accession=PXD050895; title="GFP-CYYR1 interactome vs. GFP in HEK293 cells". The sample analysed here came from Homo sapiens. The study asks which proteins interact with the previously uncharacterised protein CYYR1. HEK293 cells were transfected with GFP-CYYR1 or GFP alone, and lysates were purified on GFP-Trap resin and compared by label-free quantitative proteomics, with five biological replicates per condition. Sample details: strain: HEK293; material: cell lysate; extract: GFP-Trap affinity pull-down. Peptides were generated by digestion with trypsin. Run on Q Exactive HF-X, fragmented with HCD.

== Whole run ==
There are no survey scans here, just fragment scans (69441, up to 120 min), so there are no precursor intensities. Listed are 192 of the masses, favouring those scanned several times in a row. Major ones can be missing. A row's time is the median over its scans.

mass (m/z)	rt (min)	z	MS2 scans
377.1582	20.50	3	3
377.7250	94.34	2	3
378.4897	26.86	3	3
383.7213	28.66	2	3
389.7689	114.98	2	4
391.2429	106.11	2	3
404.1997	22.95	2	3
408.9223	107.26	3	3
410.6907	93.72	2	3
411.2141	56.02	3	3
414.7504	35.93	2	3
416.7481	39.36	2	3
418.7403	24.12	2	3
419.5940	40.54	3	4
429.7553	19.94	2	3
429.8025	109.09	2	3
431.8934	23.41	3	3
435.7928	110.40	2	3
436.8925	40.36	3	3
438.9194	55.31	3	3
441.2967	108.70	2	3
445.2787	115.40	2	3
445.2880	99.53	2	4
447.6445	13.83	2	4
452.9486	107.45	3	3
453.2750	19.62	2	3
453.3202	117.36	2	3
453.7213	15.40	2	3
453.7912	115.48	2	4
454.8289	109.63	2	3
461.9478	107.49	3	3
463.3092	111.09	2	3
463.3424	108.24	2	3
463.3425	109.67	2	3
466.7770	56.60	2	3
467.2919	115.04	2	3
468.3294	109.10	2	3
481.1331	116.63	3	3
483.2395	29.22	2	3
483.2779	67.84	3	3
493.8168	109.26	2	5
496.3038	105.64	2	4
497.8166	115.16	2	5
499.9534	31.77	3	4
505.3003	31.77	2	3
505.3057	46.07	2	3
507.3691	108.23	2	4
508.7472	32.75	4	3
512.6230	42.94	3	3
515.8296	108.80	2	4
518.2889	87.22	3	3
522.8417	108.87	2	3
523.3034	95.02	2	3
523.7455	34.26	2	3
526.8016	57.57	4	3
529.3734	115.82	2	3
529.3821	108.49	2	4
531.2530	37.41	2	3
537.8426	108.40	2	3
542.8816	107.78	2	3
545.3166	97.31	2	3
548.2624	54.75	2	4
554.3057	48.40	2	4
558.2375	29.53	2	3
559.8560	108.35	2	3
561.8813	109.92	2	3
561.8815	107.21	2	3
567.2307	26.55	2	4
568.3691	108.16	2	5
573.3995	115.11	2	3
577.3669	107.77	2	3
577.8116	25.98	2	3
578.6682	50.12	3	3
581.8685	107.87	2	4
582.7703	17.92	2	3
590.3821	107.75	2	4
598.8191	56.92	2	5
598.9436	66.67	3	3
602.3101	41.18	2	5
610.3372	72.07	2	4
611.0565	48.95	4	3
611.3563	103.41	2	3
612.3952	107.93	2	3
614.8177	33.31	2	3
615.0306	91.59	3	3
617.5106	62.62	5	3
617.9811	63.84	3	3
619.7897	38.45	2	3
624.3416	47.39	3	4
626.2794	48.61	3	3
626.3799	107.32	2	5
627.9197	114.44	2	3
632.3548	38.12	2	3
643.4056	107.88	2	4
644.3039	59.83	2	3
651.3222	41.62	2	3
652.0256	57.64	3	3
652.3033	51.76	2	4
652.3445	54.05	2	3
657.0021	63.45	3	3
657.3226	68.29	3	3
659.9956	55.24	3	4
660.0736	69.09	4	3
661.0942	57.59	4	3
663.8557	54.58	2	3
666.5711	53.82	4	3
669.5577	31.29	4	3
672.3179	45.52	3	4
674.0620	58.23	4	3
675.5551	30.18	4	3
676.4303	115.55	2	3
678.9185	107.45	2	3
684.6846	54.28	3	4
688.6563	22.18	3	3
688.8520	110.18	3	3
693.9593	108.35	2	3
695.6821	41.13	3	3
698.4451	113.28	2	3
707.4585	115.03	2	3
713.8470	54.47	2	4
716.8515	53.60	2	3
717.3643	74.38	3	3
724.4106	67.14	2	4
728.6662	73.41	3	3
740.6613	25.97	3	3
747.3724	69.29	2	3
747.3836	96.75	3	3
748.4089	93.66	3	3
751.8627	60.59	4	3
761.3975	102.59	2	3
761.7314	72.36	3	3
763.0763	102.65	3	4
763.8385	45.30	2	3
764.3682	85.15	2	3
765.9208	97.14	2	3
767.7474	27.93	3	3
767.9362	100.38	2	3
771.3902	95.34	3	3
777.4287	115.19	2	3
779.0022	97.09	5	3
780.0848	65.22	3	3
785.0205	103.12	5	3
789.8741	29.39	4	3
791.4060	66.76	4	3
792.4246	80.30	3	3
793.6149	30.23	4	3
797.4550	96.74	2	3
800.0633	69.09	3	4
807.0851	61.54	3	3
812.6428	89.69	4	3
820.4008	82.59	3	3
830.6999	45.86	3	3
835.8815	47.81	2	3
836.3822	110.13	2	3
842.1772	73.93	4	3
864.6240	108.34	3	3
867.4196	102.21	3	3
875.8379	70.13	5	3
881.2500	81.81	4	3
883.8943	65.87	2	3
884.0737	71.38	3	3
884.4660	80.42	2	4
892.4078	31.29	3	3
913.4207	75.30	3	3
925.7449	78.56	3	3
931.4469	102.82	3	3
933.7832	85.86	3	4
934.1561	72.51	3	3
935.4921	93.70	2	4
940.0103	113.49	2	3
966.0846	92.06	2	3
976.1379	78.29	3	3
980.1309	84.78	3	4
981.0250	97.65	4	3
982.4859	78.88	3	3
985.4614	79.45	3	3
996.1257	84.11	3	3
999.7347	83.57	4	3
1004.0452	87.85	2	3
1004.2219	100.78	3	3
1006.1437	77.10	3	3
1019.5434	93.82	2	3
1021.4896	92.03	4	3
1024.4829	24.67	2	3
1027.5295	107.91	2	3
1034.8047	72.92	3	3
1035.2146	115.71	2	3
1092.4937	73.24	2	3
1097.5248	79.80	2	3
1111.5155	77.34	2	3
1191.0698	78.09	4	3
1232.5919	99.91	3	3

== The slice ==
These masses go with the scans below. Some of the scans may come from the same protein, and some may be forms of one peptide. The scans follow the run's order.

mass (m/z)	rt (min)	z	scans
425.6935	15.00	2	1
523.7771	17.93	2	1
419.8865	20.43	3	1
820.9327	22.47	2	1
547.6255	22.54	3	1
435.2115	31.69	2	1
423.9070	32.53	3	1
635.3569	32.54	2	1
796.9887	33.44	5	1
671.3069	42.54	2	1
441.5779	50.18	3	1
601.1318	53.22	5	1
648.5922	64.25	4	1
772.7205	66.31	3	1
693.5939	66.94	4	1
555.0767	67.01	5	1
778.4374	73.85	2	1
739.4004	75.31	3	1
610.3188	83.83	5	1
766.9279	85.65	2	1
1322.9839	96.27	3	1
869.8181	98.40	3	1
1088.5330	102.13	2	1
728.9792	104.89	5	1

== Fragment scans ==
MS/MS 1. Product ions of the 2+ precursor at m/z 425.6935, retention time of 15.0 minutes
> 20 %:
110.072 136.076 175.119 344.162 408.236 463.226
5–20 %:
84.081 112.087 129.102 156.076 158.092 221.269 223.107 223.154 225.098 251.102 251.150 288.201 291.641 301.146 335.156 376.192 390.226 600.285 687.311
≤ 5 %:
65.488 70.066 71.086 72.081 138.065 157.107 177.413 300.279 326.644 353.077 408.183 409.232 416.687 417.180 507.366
Peptide matches:
  YSHSNSR: near certain
Protein: Elongator complex protein 1 (ELP1, O95163)
Assignments:
mz,ion
175.119,y1
376.192,y3
463.226,y4
600.285,y5
687.311,y6
344.162,y6(2+)
251.102,b2
157.107,y1-H2O
158.092,y1-NH3
291.641,y5-H2O(2+)
335.156,y6-H2O(2+)
223.107,a2
416.687,prec-H2O(2+)
417.180,prec-NH3(2+)
225.098,SH internal
110.072,Imm-H
112.087,Imm-R-NH3
136.076,Imm-Y

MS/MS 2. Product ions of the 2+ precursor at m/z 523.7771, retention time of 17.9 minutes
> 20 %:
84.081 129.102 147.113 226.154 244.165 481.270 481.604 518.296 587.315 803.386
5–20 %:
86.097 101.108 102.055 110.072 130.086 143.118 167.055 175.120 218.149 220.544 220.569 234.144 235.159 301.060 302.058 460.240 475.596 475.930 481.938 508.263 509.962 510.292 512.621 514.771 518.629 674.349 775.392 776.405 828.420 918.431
Peptide matches:
  TRTLDSEPK: near certain
Protein: Glutamine synthetase (GLUL, P15104)
Assignments:
mz,ion
147.113,y1
244.165,y2
460.240,y4
587.315,b5
674.349,b6
803.386,b7
129.102,y1-H2O
130.086,y1-NH3
226.154,y2-H2O
775.392,a7
514.771,prec-H2O(2+)
84.081,Imm-K-NH3
86.097,Imm-L/I
101.108,Imm-K
102.055,Imm-E

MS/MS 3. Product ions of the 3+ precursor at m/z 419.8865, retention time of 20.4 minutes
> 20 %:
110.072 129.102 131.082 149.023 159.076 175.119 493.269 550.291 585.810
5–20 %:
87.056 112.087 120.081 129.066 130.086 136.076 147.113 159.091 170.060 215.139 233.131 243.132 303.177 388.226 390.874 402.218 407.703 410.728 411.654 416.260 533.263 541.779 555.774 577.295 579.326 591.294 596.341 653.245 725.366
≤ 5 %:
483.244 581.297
Peptide matches:
  SANFREHIQR: near certain
Protein: E3 ubiquitin-protein ligase RNF114 (RNF114, Q9Y508)
Assignments:
mz,ion
175.119,y1
303.177,y2
416.260,y3
493.269,y7(2+)
550.291,y8(2+)
585.810,y9(2+)
390.874,y9(3+)
159.076,b2
410.728,y6-H2O(2+)
541.779,y8-NH3(2+)
577.295,y9-NH3(2+)
533.263,b9-H2O(2+)
131.082,a2
87.056,Imm-N
110.072,Imm-H
112.087,Imm-R-NH3
120.081,Imm-F

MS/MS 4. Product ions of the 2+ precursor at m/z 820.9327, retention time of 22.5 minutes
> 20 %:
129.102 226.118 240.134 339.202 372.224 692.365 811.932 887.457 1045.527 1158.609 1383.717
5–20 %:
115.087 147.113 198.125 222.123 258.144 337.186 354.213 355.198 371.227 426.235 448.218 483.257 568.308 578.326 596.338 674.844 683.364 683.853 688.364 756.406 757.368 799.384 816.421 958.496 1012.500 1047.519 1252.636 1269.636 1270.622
Peptide matches:
  EKPQISAAQSTQPQK: near certain
Protein: Ubiquitin-associated protein 2 (UBAP2, Q5T6F2)
Assignments:
mz,ion
147.113,y1
372.224,y3
688.364,y6
816.421,y7
887.457,y8
958.496,y9
1045.527,y10
1158.609,y11
1383.717,y13
692.365,y13(2+)
756.406,y14(2+)
258.144,b2
355.198,b3
483.257,b4
596.338,b5
683.364,b6
1269.636,b12
683.853,b13(2+)
129.102,y1-H2O
354.213,y3-H2O
799.384,y7-NH3
240.134,b2-H2O
337.186,b3-H2O
578.326,b5-H2O
674.844,b13-H2O(2+)
811.932,prec-H2O(2+)
198.125,PQ-CO internal
226.118,PQ internal
339.202,PQI internal
426.235,PQIS internal
568.308,PQISAA internal

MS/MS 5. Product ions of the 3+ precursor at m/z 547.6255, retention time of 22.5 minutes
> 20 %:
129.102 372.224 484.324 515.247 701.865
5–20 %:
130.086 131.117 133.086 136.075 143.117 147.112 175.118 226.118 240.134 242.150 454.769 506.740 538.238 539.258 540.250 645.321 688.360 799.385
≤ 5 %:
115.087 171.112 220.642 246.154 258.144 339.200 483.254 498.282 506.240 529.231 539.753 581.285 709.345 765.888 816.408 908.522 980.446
The same neutral mass as scan 4, in a different charge state and at about the same time. Shared peaks include scan 4's b2, b4, y1, y3 and y6.
Peptide matches:
  EKPQISAAQSTQPQK: very likely
Protein: Ubiquitin-associated protein 2 (UBAP2, Q5T6F2)
Assignments:
mz,ion
147.112,y1
372.224,y3
688.360,y6
258.144,b2
483.254,b4
129.102,y1-H2O
130.086,y1-NH3
799.385,y7-NH3
240.134,b2-H2O

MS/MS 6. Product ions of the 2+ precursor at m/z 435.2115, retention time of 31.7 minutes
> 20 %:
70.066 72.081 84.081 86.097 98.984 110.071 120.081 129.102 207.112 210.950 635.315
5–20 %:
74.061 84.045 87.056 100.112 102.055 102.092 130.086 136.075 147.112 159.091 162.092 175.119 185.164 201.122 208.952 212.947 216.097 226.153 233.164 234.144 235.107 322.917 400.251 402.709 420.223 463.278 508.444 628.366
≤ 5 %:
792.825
Peptide matches:
  SFSQWSK: very likely
Protein: Zinc finger protein 629 (ZNF629, Q9UEG4)
Assignments:
mz,ion
147.112,y1
234.144,y2
420.223,y3
635.315,y5
235.107,b2
129.102,y1-H2O
130.086,y1-NH3
207.112,a2
84.045,Imm-Q-NH3
84.081,Imm-K-NH3
120.081,Imm-F
159.091,Imm-W

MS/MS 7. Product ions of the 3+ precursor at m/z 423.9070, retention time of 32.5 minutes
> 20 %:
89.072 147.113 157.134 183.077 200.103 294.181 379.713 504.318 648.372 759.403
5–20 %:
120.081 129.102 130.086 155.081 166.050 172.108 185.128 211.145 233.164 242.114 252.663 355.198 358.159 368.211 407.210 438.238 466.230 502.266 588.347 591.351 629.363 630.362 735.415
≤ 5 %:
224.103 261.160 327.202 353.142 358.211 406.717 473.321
Peptide matches:
  IALEDVPEKQK: very likely
Protein: mRNA cap guanine-N(7) methyltransferase (RNMT, O43148)
Assignments:
mz,ion
147.113,y1
629.363,y5
185.128,b2
129.102,y1-H2O
130.086,y1-NH3
157.134,a2

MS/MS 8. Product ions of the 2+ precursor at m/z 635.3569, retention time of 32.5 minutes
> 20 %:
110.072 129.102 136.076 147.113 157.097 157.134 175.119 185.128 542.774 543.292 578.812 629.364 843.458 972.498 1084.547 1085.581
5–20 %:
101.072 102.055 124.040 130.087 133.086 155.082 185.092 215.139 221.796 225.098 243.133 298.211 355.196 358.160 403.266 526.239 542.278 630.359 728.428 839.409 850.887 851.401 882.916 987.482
The same neutral mass as scan 7, in a different charge state and at about the same time. Shared peaks include scan 7's b2, y1 and y5.
Peptide matches:
  IALEDVPEKQK: near certain
Protein: mRNA cap guanine-N(7) methyltransferase (RNMT, O43148)
Assignments:
mz,ion
147.113,y1
403.266,y3
629.364,y5
728.428,y6
843.458,y7
972.498,y8
1085.581,y9
543.292,y9(2+)
578.812,y10(2+)
185.128,b2
298.211,b3
542.278,b5
129.102,y1-H2O
130.087,y1-NH3
157.134,a2
215.139,LE-CO internal
243.133,LE internal
355.196,PEK internal
358.160,LED internal
101.072,Imm-Q
102.055,Imm-E

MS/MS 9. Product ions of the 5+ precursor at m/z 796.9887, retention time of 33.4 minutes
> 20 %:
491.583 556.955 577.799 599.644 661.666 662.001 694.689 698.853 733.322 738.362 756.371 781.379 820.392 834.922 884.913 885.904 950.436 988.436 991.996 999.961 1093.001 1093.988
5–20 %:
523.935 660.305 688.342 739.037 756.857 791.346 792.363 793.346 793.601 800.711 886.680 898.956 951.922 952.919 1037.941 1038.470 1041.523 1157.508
Peptide matches: unidentified

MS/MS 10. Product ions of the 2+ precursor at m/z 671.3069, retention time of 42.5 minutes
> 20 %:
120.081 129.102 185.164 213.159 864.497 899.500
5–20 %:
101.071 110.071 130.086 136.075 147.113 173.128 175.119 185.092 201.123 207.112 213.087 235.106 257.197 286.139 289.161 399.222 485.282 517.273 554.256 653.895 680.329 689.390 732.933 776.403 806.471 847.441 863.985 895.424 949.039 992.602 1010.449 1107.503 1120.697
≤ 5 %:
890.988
Peptide matches:
  FSPDSQYIDNR: near certain
Protein: Partitioning defective 3 homolog (PARD3, Q8TEW0)
Assignments:
mz,ion
175.119,y1
289.161,y2
517.273,y4
680.329,y5
895.424,y7
1010.449,y8
1107.503,y9
554.256,y9(2+)
235.106,b2
207.112,a2
101.071,Imm-Q
120.081,Imm-F
136.075,Imm-Y
Likely interfering peptide: IVADFSASVKKPHTLLQR, 3+, precursor 670.72. Ions: b2 213.159, b4 399.222, y7 864.497, y8 992.602, y9 1120.697

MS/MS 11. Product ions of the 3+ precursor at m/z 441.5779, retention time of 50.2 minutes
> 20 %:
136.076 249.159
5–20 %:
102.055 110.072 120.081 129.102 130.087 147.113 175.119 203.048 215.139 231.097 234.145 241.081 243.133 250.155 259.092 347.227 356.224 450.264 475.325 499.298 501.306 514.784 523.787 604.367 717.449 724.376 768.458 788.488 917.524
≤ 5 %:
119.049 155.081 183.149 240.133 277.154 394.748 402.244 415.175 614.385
Peptide matches:
  YIEEAIEKLSK: near certain
Protein: Glutamine synthetase (GLUL, P15104)
Assignments:
mz,ion
147.113,y1
234.145,y2
347.227,y3
475.325,y4
604.367,y5
717.449,y6
788.488,y7
394.748,y7(2+)
917.524,y8
523.787,y9(2+)
277.154,b2
129.102,y1-H2O
130.087,y1-NH3
450.264,y8-H2O(2+)
514.784,y9-H2O(2+)
249.159,a2
215.139,IE-CO internal
231.097,EE-CO internal
241.081,EE-H2O internal
243.133,IE internal
259.092,EE internal
102.055,Imm-E
136.076,Imm-Y

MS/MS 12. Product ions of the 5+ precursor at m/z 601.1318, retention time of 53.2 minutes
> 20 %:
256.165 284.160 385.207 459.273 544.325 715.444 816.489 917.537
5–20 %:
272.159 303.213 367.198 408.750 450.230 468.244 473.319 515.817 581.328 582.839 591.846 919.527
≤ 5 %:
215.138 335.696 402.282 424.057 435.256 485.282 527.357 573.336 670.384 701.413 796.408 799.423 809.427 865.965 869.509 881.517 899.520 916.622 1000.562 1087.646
Peptide matches:
  VAFDPEQKPLHGVLKTPTSSPASSPLVAK: toss-up
Protein: Ribosomal RNA processing protein 1 homolog B (RRP1B, Q14684), if the peptide is right
Assignments:
mz,ion
527.357,y5
701.413,y7
869.509,y9
435.256,y9(2+)

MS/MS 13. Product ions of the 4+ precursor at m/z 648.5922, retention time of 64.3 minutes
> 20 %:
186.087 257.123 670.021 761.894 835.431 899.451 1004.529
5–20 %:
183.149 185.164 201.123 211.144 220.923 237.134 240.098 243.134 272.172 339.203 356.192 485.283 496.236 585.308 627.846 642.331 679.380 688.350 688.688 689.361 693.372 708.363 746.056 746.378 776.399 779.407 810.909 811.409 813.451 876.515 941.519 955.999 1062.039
Peptide matches:
  NAAVIDPLQFHMGVERPGVTNVAR: near certain
Protein: Ribosomal protein S6 kinase alpha-5 (RPS6KA5, O75582)
Assignments:
mz,ion
813.451,y8
485.283,y9(2+)
627.846,y12(2+)
693.372,y13(2+)
761.894,y14(2+)
835.431,y15(2+)
899.451,y16(2+)
955.999,y17(2+)
1004.529,y18(2+)
670.021,y18(3+)
1062.039,y19(2+)
708.363,y19(3+)
746.056,y20(3+)
186.087,b2
257.123,b3
356.192,b4
240.098,b3-NH3
183.149,PL-CO internal
201.123,VT internal
211.144,PL internal
339.203,PLQ internal

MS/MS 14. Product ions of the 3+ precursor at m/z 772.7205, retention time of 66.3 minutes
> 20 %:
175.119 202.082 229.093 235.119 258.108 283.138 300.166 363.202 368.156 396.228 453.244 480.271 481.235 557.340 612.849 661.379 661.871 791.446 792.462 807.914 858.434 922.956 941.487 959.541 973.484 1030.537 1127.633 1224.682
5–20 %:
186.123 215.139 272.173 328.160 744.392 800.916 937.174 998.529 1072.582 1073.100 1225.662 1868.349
Peptide matches:
  AGELTEDEVERVITIM[Oxidation]QNPR: very likely
Protein: Small ribosomal subunit protein uS13 (RPS18, P62269)
Assignments:
mz,ion
175.119,y1
272.173,y2
800.916,y13(2+)
858.434,y14(2+)
922.956,y15(2+)
973.484,y16(2+)
258.108,b3
1225.662,y10-H2O
941.487,y16-CH4SO(2+)
Likely interfering peptide: GGNVGINSFGFGGSNVHIILRPNTQPPPAPAPHATLPR, 5+, precursor 772.41. Ions: b3 229.093, b4 328.160, y5 557.340, y7 791.446, y9 959.541, y11 1127.633, y12 1224.682

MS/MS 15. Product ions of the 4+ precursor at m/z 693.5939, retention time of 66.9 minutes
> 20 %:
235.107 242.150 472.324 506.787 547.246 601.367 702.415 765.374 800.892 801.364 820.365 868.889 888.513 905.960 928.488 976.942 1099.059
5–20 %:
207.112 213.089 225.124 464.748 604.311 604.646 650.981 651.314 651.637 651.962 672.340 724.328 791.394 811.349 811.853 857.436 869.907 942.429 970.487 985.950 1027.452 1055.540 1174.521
Peptide matches:
  KGYFEDRRPSANCDPFSVTEALIR: very likely
Protein: Glutamine synthetase (GLUL, P15104)
Assignments:
mz,ion
472.324,y4
601.367,y5
702.415,y6
888.513,y8
820.365,b14(2+)
547.246,b14(3+)
868.889,b15(2+)
942.429,b16(2+)
985.950,b17(2+)
724.328,b19(3+)
811.853,b14-NH3(2+)
976.942,b17-H2O(2+)
207.112,FS-CO internal
213.089,DP internal
235.107,FS internal

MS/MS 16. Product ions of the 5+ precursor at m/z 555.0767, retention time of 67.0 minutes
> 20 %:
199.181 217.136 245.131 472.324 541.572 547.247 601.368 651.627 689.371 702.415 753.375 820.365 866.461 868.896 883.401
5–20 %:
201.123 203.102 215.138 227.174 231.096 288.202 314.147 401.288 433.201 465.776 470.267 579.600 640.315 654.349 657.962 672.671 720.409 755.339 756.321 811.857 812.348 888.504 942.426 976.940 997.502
The same neutral mass as scan 15, in a different charge state and at about the same time. Recurring here: that scan's b14(2+), b14(3+), b15(2+), b16(2+), y4, y5, y6 and y8.
Peptide matches:
  KGYFEDRRPSANCDPFSVTEALIR: very likely
Protein: Glutamine synthetase (GLUL, P15104)
Assignments:
mz,ion
288.202,y2
401.288,y3
472.324,y4
601.368,y5
702.415,y6
888.504,y8
820.365,b14(2+)
547.247,b14(3+)
868.896,b15(2+)
579.600,b15(3+)
942.426,b16(2+)
811.857,b14-NH3(2+)
976.940,b17-H2O(2+)
199.181,LI-CO internal
201.123,VT internal
203.102,TE-CO internal
227.174,LI internal
231.096,TE internal

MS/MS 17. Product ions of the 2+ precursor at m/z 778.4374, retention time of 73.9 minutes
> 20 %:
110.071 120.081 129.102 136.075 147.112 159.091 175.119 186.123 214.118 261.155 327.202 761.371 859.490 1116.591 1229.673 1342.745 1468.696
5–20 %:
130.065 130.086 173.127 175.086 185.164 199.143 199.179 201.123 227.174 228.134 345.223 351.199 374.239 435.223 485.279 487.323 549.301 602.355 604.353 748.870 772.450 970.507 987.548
Peptide matches:
  NVLLEQSGIDILNK: near certain
Protein: F-actin-uncapping protein LRRC16A (CARMIL1, Q5VZK9)
Assignments:
mz,ion
147.112,y1
261.155,y2
374.239,y3
487.323,y4
602.355,y5
772.450,y7
859.490,y8
987.548,y9
1116.591,y10
1229.673,y11
1342.745,y12
214.118,b2
327.202,b3
129.102,y1-H2O
130.086,y1-NH3
970.507,y9-NH3
186.123,a2
199.179,LL-CO internal
227.174,LL internal
228.134,LN internal

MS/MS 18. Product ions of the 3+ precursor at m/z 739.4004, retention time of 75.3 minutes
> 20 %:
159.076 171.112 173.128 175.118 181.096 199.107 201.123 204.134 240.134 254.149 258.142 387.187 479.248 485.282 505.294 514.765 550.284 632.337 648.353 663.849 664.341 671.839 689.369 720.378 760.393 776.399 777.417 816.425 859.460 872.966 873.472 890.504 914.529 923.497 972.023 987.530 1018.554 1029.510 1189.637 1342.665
Peptide matches:
  HIHQALQEAAVQLLGVEGRF: very likely
Protein: Phenylalanine--tRNA ligase, mitochondrial (FARS2, O95363)
Assignments:
mz,ion
664.341,y6
777.417,y7
890.504,y8
1018.554,y9
479.248,b8(2+)
514.765,b9(2+)
550.284,b10(2+)
663.849,b12(2+)
720.378,b13(2+)
760.393,y7-NH3
873.472,y8-NH3

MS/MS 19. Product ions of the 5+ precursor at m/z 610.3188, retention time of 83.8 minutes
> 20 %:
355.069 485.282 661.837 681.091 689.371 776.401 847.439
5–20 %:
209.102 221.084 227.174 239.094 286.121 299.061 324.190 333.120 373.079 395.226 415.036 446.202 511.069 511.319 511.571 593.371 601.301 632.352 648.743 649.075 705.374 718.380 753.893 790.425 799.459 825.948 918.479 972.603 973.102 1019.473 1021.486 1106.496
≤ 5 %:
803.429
Peptide matches:
  AHTSAHQWDLLHAGLDAFLVVGDVYRR: toss-up
Protein: Phenylalanine--tRNA ligase, mitochondrial (FARS2, O95363), if the peptide is right
Assignments:
mz,ion
705.374,y12(2+)
790.425,y14(2+)
825.948,y15(2+)
209.102,b2
847.439,y7-NH3

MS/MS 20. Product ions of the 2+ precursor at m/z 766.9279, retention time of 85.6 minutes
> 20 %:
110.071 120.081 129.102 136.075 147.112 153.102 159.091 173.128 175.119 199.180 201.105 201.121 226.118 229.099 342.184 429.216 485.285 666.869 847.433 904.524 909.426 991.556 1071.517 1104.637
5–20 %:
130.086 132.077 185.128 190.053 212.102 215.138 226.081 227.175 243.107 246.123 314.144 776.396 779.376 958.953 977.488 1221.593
Peptide matches:
  ISPMLSPFISSVVR: very likely
Protein: BRISC and BRCA1-A complex member 2 (BABAM2, Q9NXR7)
Assignments:
mz,ion
175.119,y1
904.524,y8
991.556,y9
1104.637,y10
666.869,y12(2+)
201.121,b2
429.216,b4
173.128,a2
342.184,PML internal
120.081,Imm-F

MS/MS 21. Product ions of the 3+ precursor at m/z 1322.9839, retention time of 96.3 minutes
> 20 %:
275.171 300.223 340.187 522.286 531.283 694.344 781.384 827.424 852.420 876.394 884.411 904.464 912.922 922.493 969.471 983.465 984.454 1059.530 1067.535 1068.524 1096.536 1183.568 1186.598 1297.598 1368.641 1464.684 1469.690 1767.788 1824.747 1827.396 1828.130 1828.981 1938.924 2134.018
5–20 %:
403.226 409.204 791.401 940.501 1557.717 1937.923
Peptide matches:
  SLPEIWTLTYQQNSATPVLGPNSTANSIMASYQQQK: near certain
Protein: Elongator complex protein 1 (ELP1, O95163)
Assignments:
mz,ion
275.171,y2
403.226,y3
531.283,y4
694.344,y5
781.384,y6
852.420,y7
983.465,y8
1096.536,y9
1183.568,y10
1297.598,y11
1368.641,y12
1469.690,y13
1767.788,y16
884.411,y16(2+)
912.922,y17(2+)
1937.923,y18
969.471,y18(2+)
2134.018,y20
1067.535,y20(2+)
827.424,b7
940.501,b8
409.204,b4-H2O
522.286,b5-H2O
922.493,b8-H2O
1186.598,b10-H2O
1557.717,b13-NH3
1938.924,y18 isotope

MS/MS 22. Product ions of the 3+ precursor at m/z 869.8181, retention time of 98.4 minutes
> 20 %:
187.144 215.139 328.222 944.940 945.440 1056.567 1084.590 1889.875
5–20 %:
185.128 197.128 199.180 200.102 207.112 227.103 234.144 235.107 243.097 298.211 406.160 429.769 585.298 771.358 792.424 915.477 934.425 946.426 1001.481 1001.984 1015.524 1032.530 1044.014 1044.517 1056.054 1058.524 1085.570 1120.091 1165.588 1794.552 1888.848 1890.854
Peptide matches:
  ALLAAGPALIANGDELVAAVWPYRR: very likely
Protein: Endoplasmic reticulum transmembrane helix translocase (ATP13A1, Q9HD20)
Assignments:
mz,ion
915.477,y16(2+)
1056.054,y19(2+)
1084.590,y20(2+)
1120.091,y21(2+)
185.128,b2
298.211,b3
Likely interfering peptide: TLLSFAQGDVITLLIPEEKDGWLYGEHDVSK, 4+, precursor 869.20. Ions: b2 215.139, y2 234.144, b3 328.222, y5 585.298, y7 771.358, y8 934.425, b10 1032.530, y16 1888.848

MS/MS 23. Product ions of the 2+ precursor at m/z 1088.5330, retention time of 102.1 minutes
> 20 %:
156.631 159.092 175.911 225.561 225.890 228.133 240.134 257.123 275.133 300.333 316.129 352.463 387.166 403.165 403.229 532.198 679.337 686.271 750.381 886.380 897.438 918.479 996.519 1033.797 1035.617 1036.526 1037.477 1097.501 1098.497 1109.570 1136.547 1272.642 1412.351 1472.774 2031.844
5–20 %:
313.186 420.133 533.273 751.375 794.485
Peptide matches:
  SEWEATSIYLVFAFEKQQ: near certain
Protein: mRNA cap guanine-N(7) methyltransferase (RNMT, O43148)
Assignments:
mz,ion
275.133,y2
403.229,y3
679.337,y5
750.381,y6
897.438,y7
996.519,y8
1272.642,y10
1472.774,y12
403.165,b3
532.198,b4
257.123,y2-H2O
686.271,b6-H2O
886.380,b8-H2O
316.129,EW internal
387.166,WEA internal
533.273,FEKQ internal
159.092,Imm-W

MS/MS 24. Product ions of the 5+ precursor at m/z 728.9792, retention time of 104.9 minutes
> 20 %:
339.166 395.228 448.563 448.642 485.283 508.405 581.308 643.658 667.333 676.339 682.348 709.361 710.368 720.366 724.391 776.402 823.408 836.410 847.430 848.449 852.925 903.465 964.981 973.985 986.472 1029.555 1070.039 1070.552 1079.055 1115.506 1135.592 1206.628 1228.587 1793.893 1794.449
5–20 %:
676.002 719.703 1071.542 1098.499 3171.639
Peptide matches:
  ELNLQDFSHLDHRDLIPIIAALEYNQWFTK with an M+1 precursor: very likely
Protein: F-actin-uncapping protein LRRC16A (CARMIL1, Q5VZK9)
Assignments:
mz,ion
395.228,y3
581.308,y4
709.361,y5
823.408,y6
986.472,y7
1115.506,y8
1228.587,y9
847.430,y14(2+)
973.985,b16(2+)
1079.055,b18(2+)
719.703,b18(3+)
1135.592,b19(2+)
1206.628,b21(2+)
1098.499,y8-NH3
339.166,b3-H2O
964.981,b16-H2O(2+)
1070.039,b18-H2O(2+)
1070.552,b18-NH3(2+)
710.368,y5 isotope

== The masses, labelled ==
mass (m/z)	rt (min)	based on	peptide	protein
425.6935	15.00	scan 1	YSHSNSR	ELP1
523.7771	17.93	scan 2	TRTLDSEPK	GLUL
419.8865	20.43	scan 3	SANFREHIQR	RNF114
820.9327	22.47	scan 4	EKPQISAAQSTQPQK	UBAP2
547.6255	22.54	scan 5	EKPQISAAQSTQPQK	UBAP2
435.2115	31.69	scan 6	SFSQWSK	ZNF629
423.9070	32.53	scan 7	IALEDVPEKQK	RNMT
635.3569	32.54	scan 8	IALEDVPEKQK	RNMT
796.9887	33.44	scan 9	unknown	-
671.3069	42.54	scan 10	FSPDSQYIDNR	PARD3
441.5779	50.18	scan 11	YIEEAIEKLSK	GLUL
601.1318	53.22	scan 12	VAFDPEQKPLHGVLKTPTSSPASSPLVAK (uncertain)	RRP1B, if the peptide is right
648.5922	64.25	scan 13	NAAVIDPLQFHMGVERPGVTNVAR	RPS6KA5
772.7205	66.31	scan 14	AGELTEDEVERVITIM[Oxidation]QNPR	RPS18
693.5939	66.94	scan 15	KGYFEDRRPSANCDPFSVTEALIR	GLUL
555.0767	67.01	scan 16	KGYFEDRRPSANCDPFSVTEALIR	GLUL
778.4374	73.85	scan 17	NVLLEQSGIDILNK	CARMIL1
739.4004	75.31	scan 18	HIHQALQEAAVQLLGVEGRF	FARS2
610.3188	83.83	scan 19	AHTSAHQWDLLHAGLDAFLVVGDVYRR (uncertain)	FARS2, if the peptide is right
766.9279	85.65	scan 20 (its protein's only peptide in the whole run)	ISPMLSPFISSVVR	BABAM2 (rests on one peptide)
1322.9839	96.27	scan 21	SLPEIWTLTYQQNSATPVLGPNSTANSIMASYQQQK	ELP1
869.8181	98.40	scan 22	ALLAAGPALIANGDELVAAVWPYRR	ATP13A1
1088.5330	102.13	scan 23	SEWEATSIYLVFAFEKQQ	RNMT
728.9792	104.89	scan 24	ELNLQDFSHLDHRDLIPIIAALEYNQWFTK with an M+1 precursor	CARMIL1

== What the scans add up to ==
- Scans 1 and 21: 2 peptides of Elongator complex protein 1 (ELP1, O95163). These scans cover residues 1182-1188 and 1269-1304 of its 1332 residues.
- Scans 2, 11, 15 and 16: 3 peptides of Glutamine synthetase (GLUL, P15104). These scans cover residues 44-52, 269-279 and 334-357 of its 373 residues.
- Scans 7, 8 and 23: 2 peptides of mRNA cap guanine-N(7) methyltransferase (RNMT, O43148). These scans cover residues 129-139 and 459-476 of its 476 residues.
- Scans 17 and 24: 2 peptides of F-actin-uncapping protein LRRC16A (CARMIL1, Q5VZK9). These scans cover residues 193-222 and 820-833 of its 1371 residues.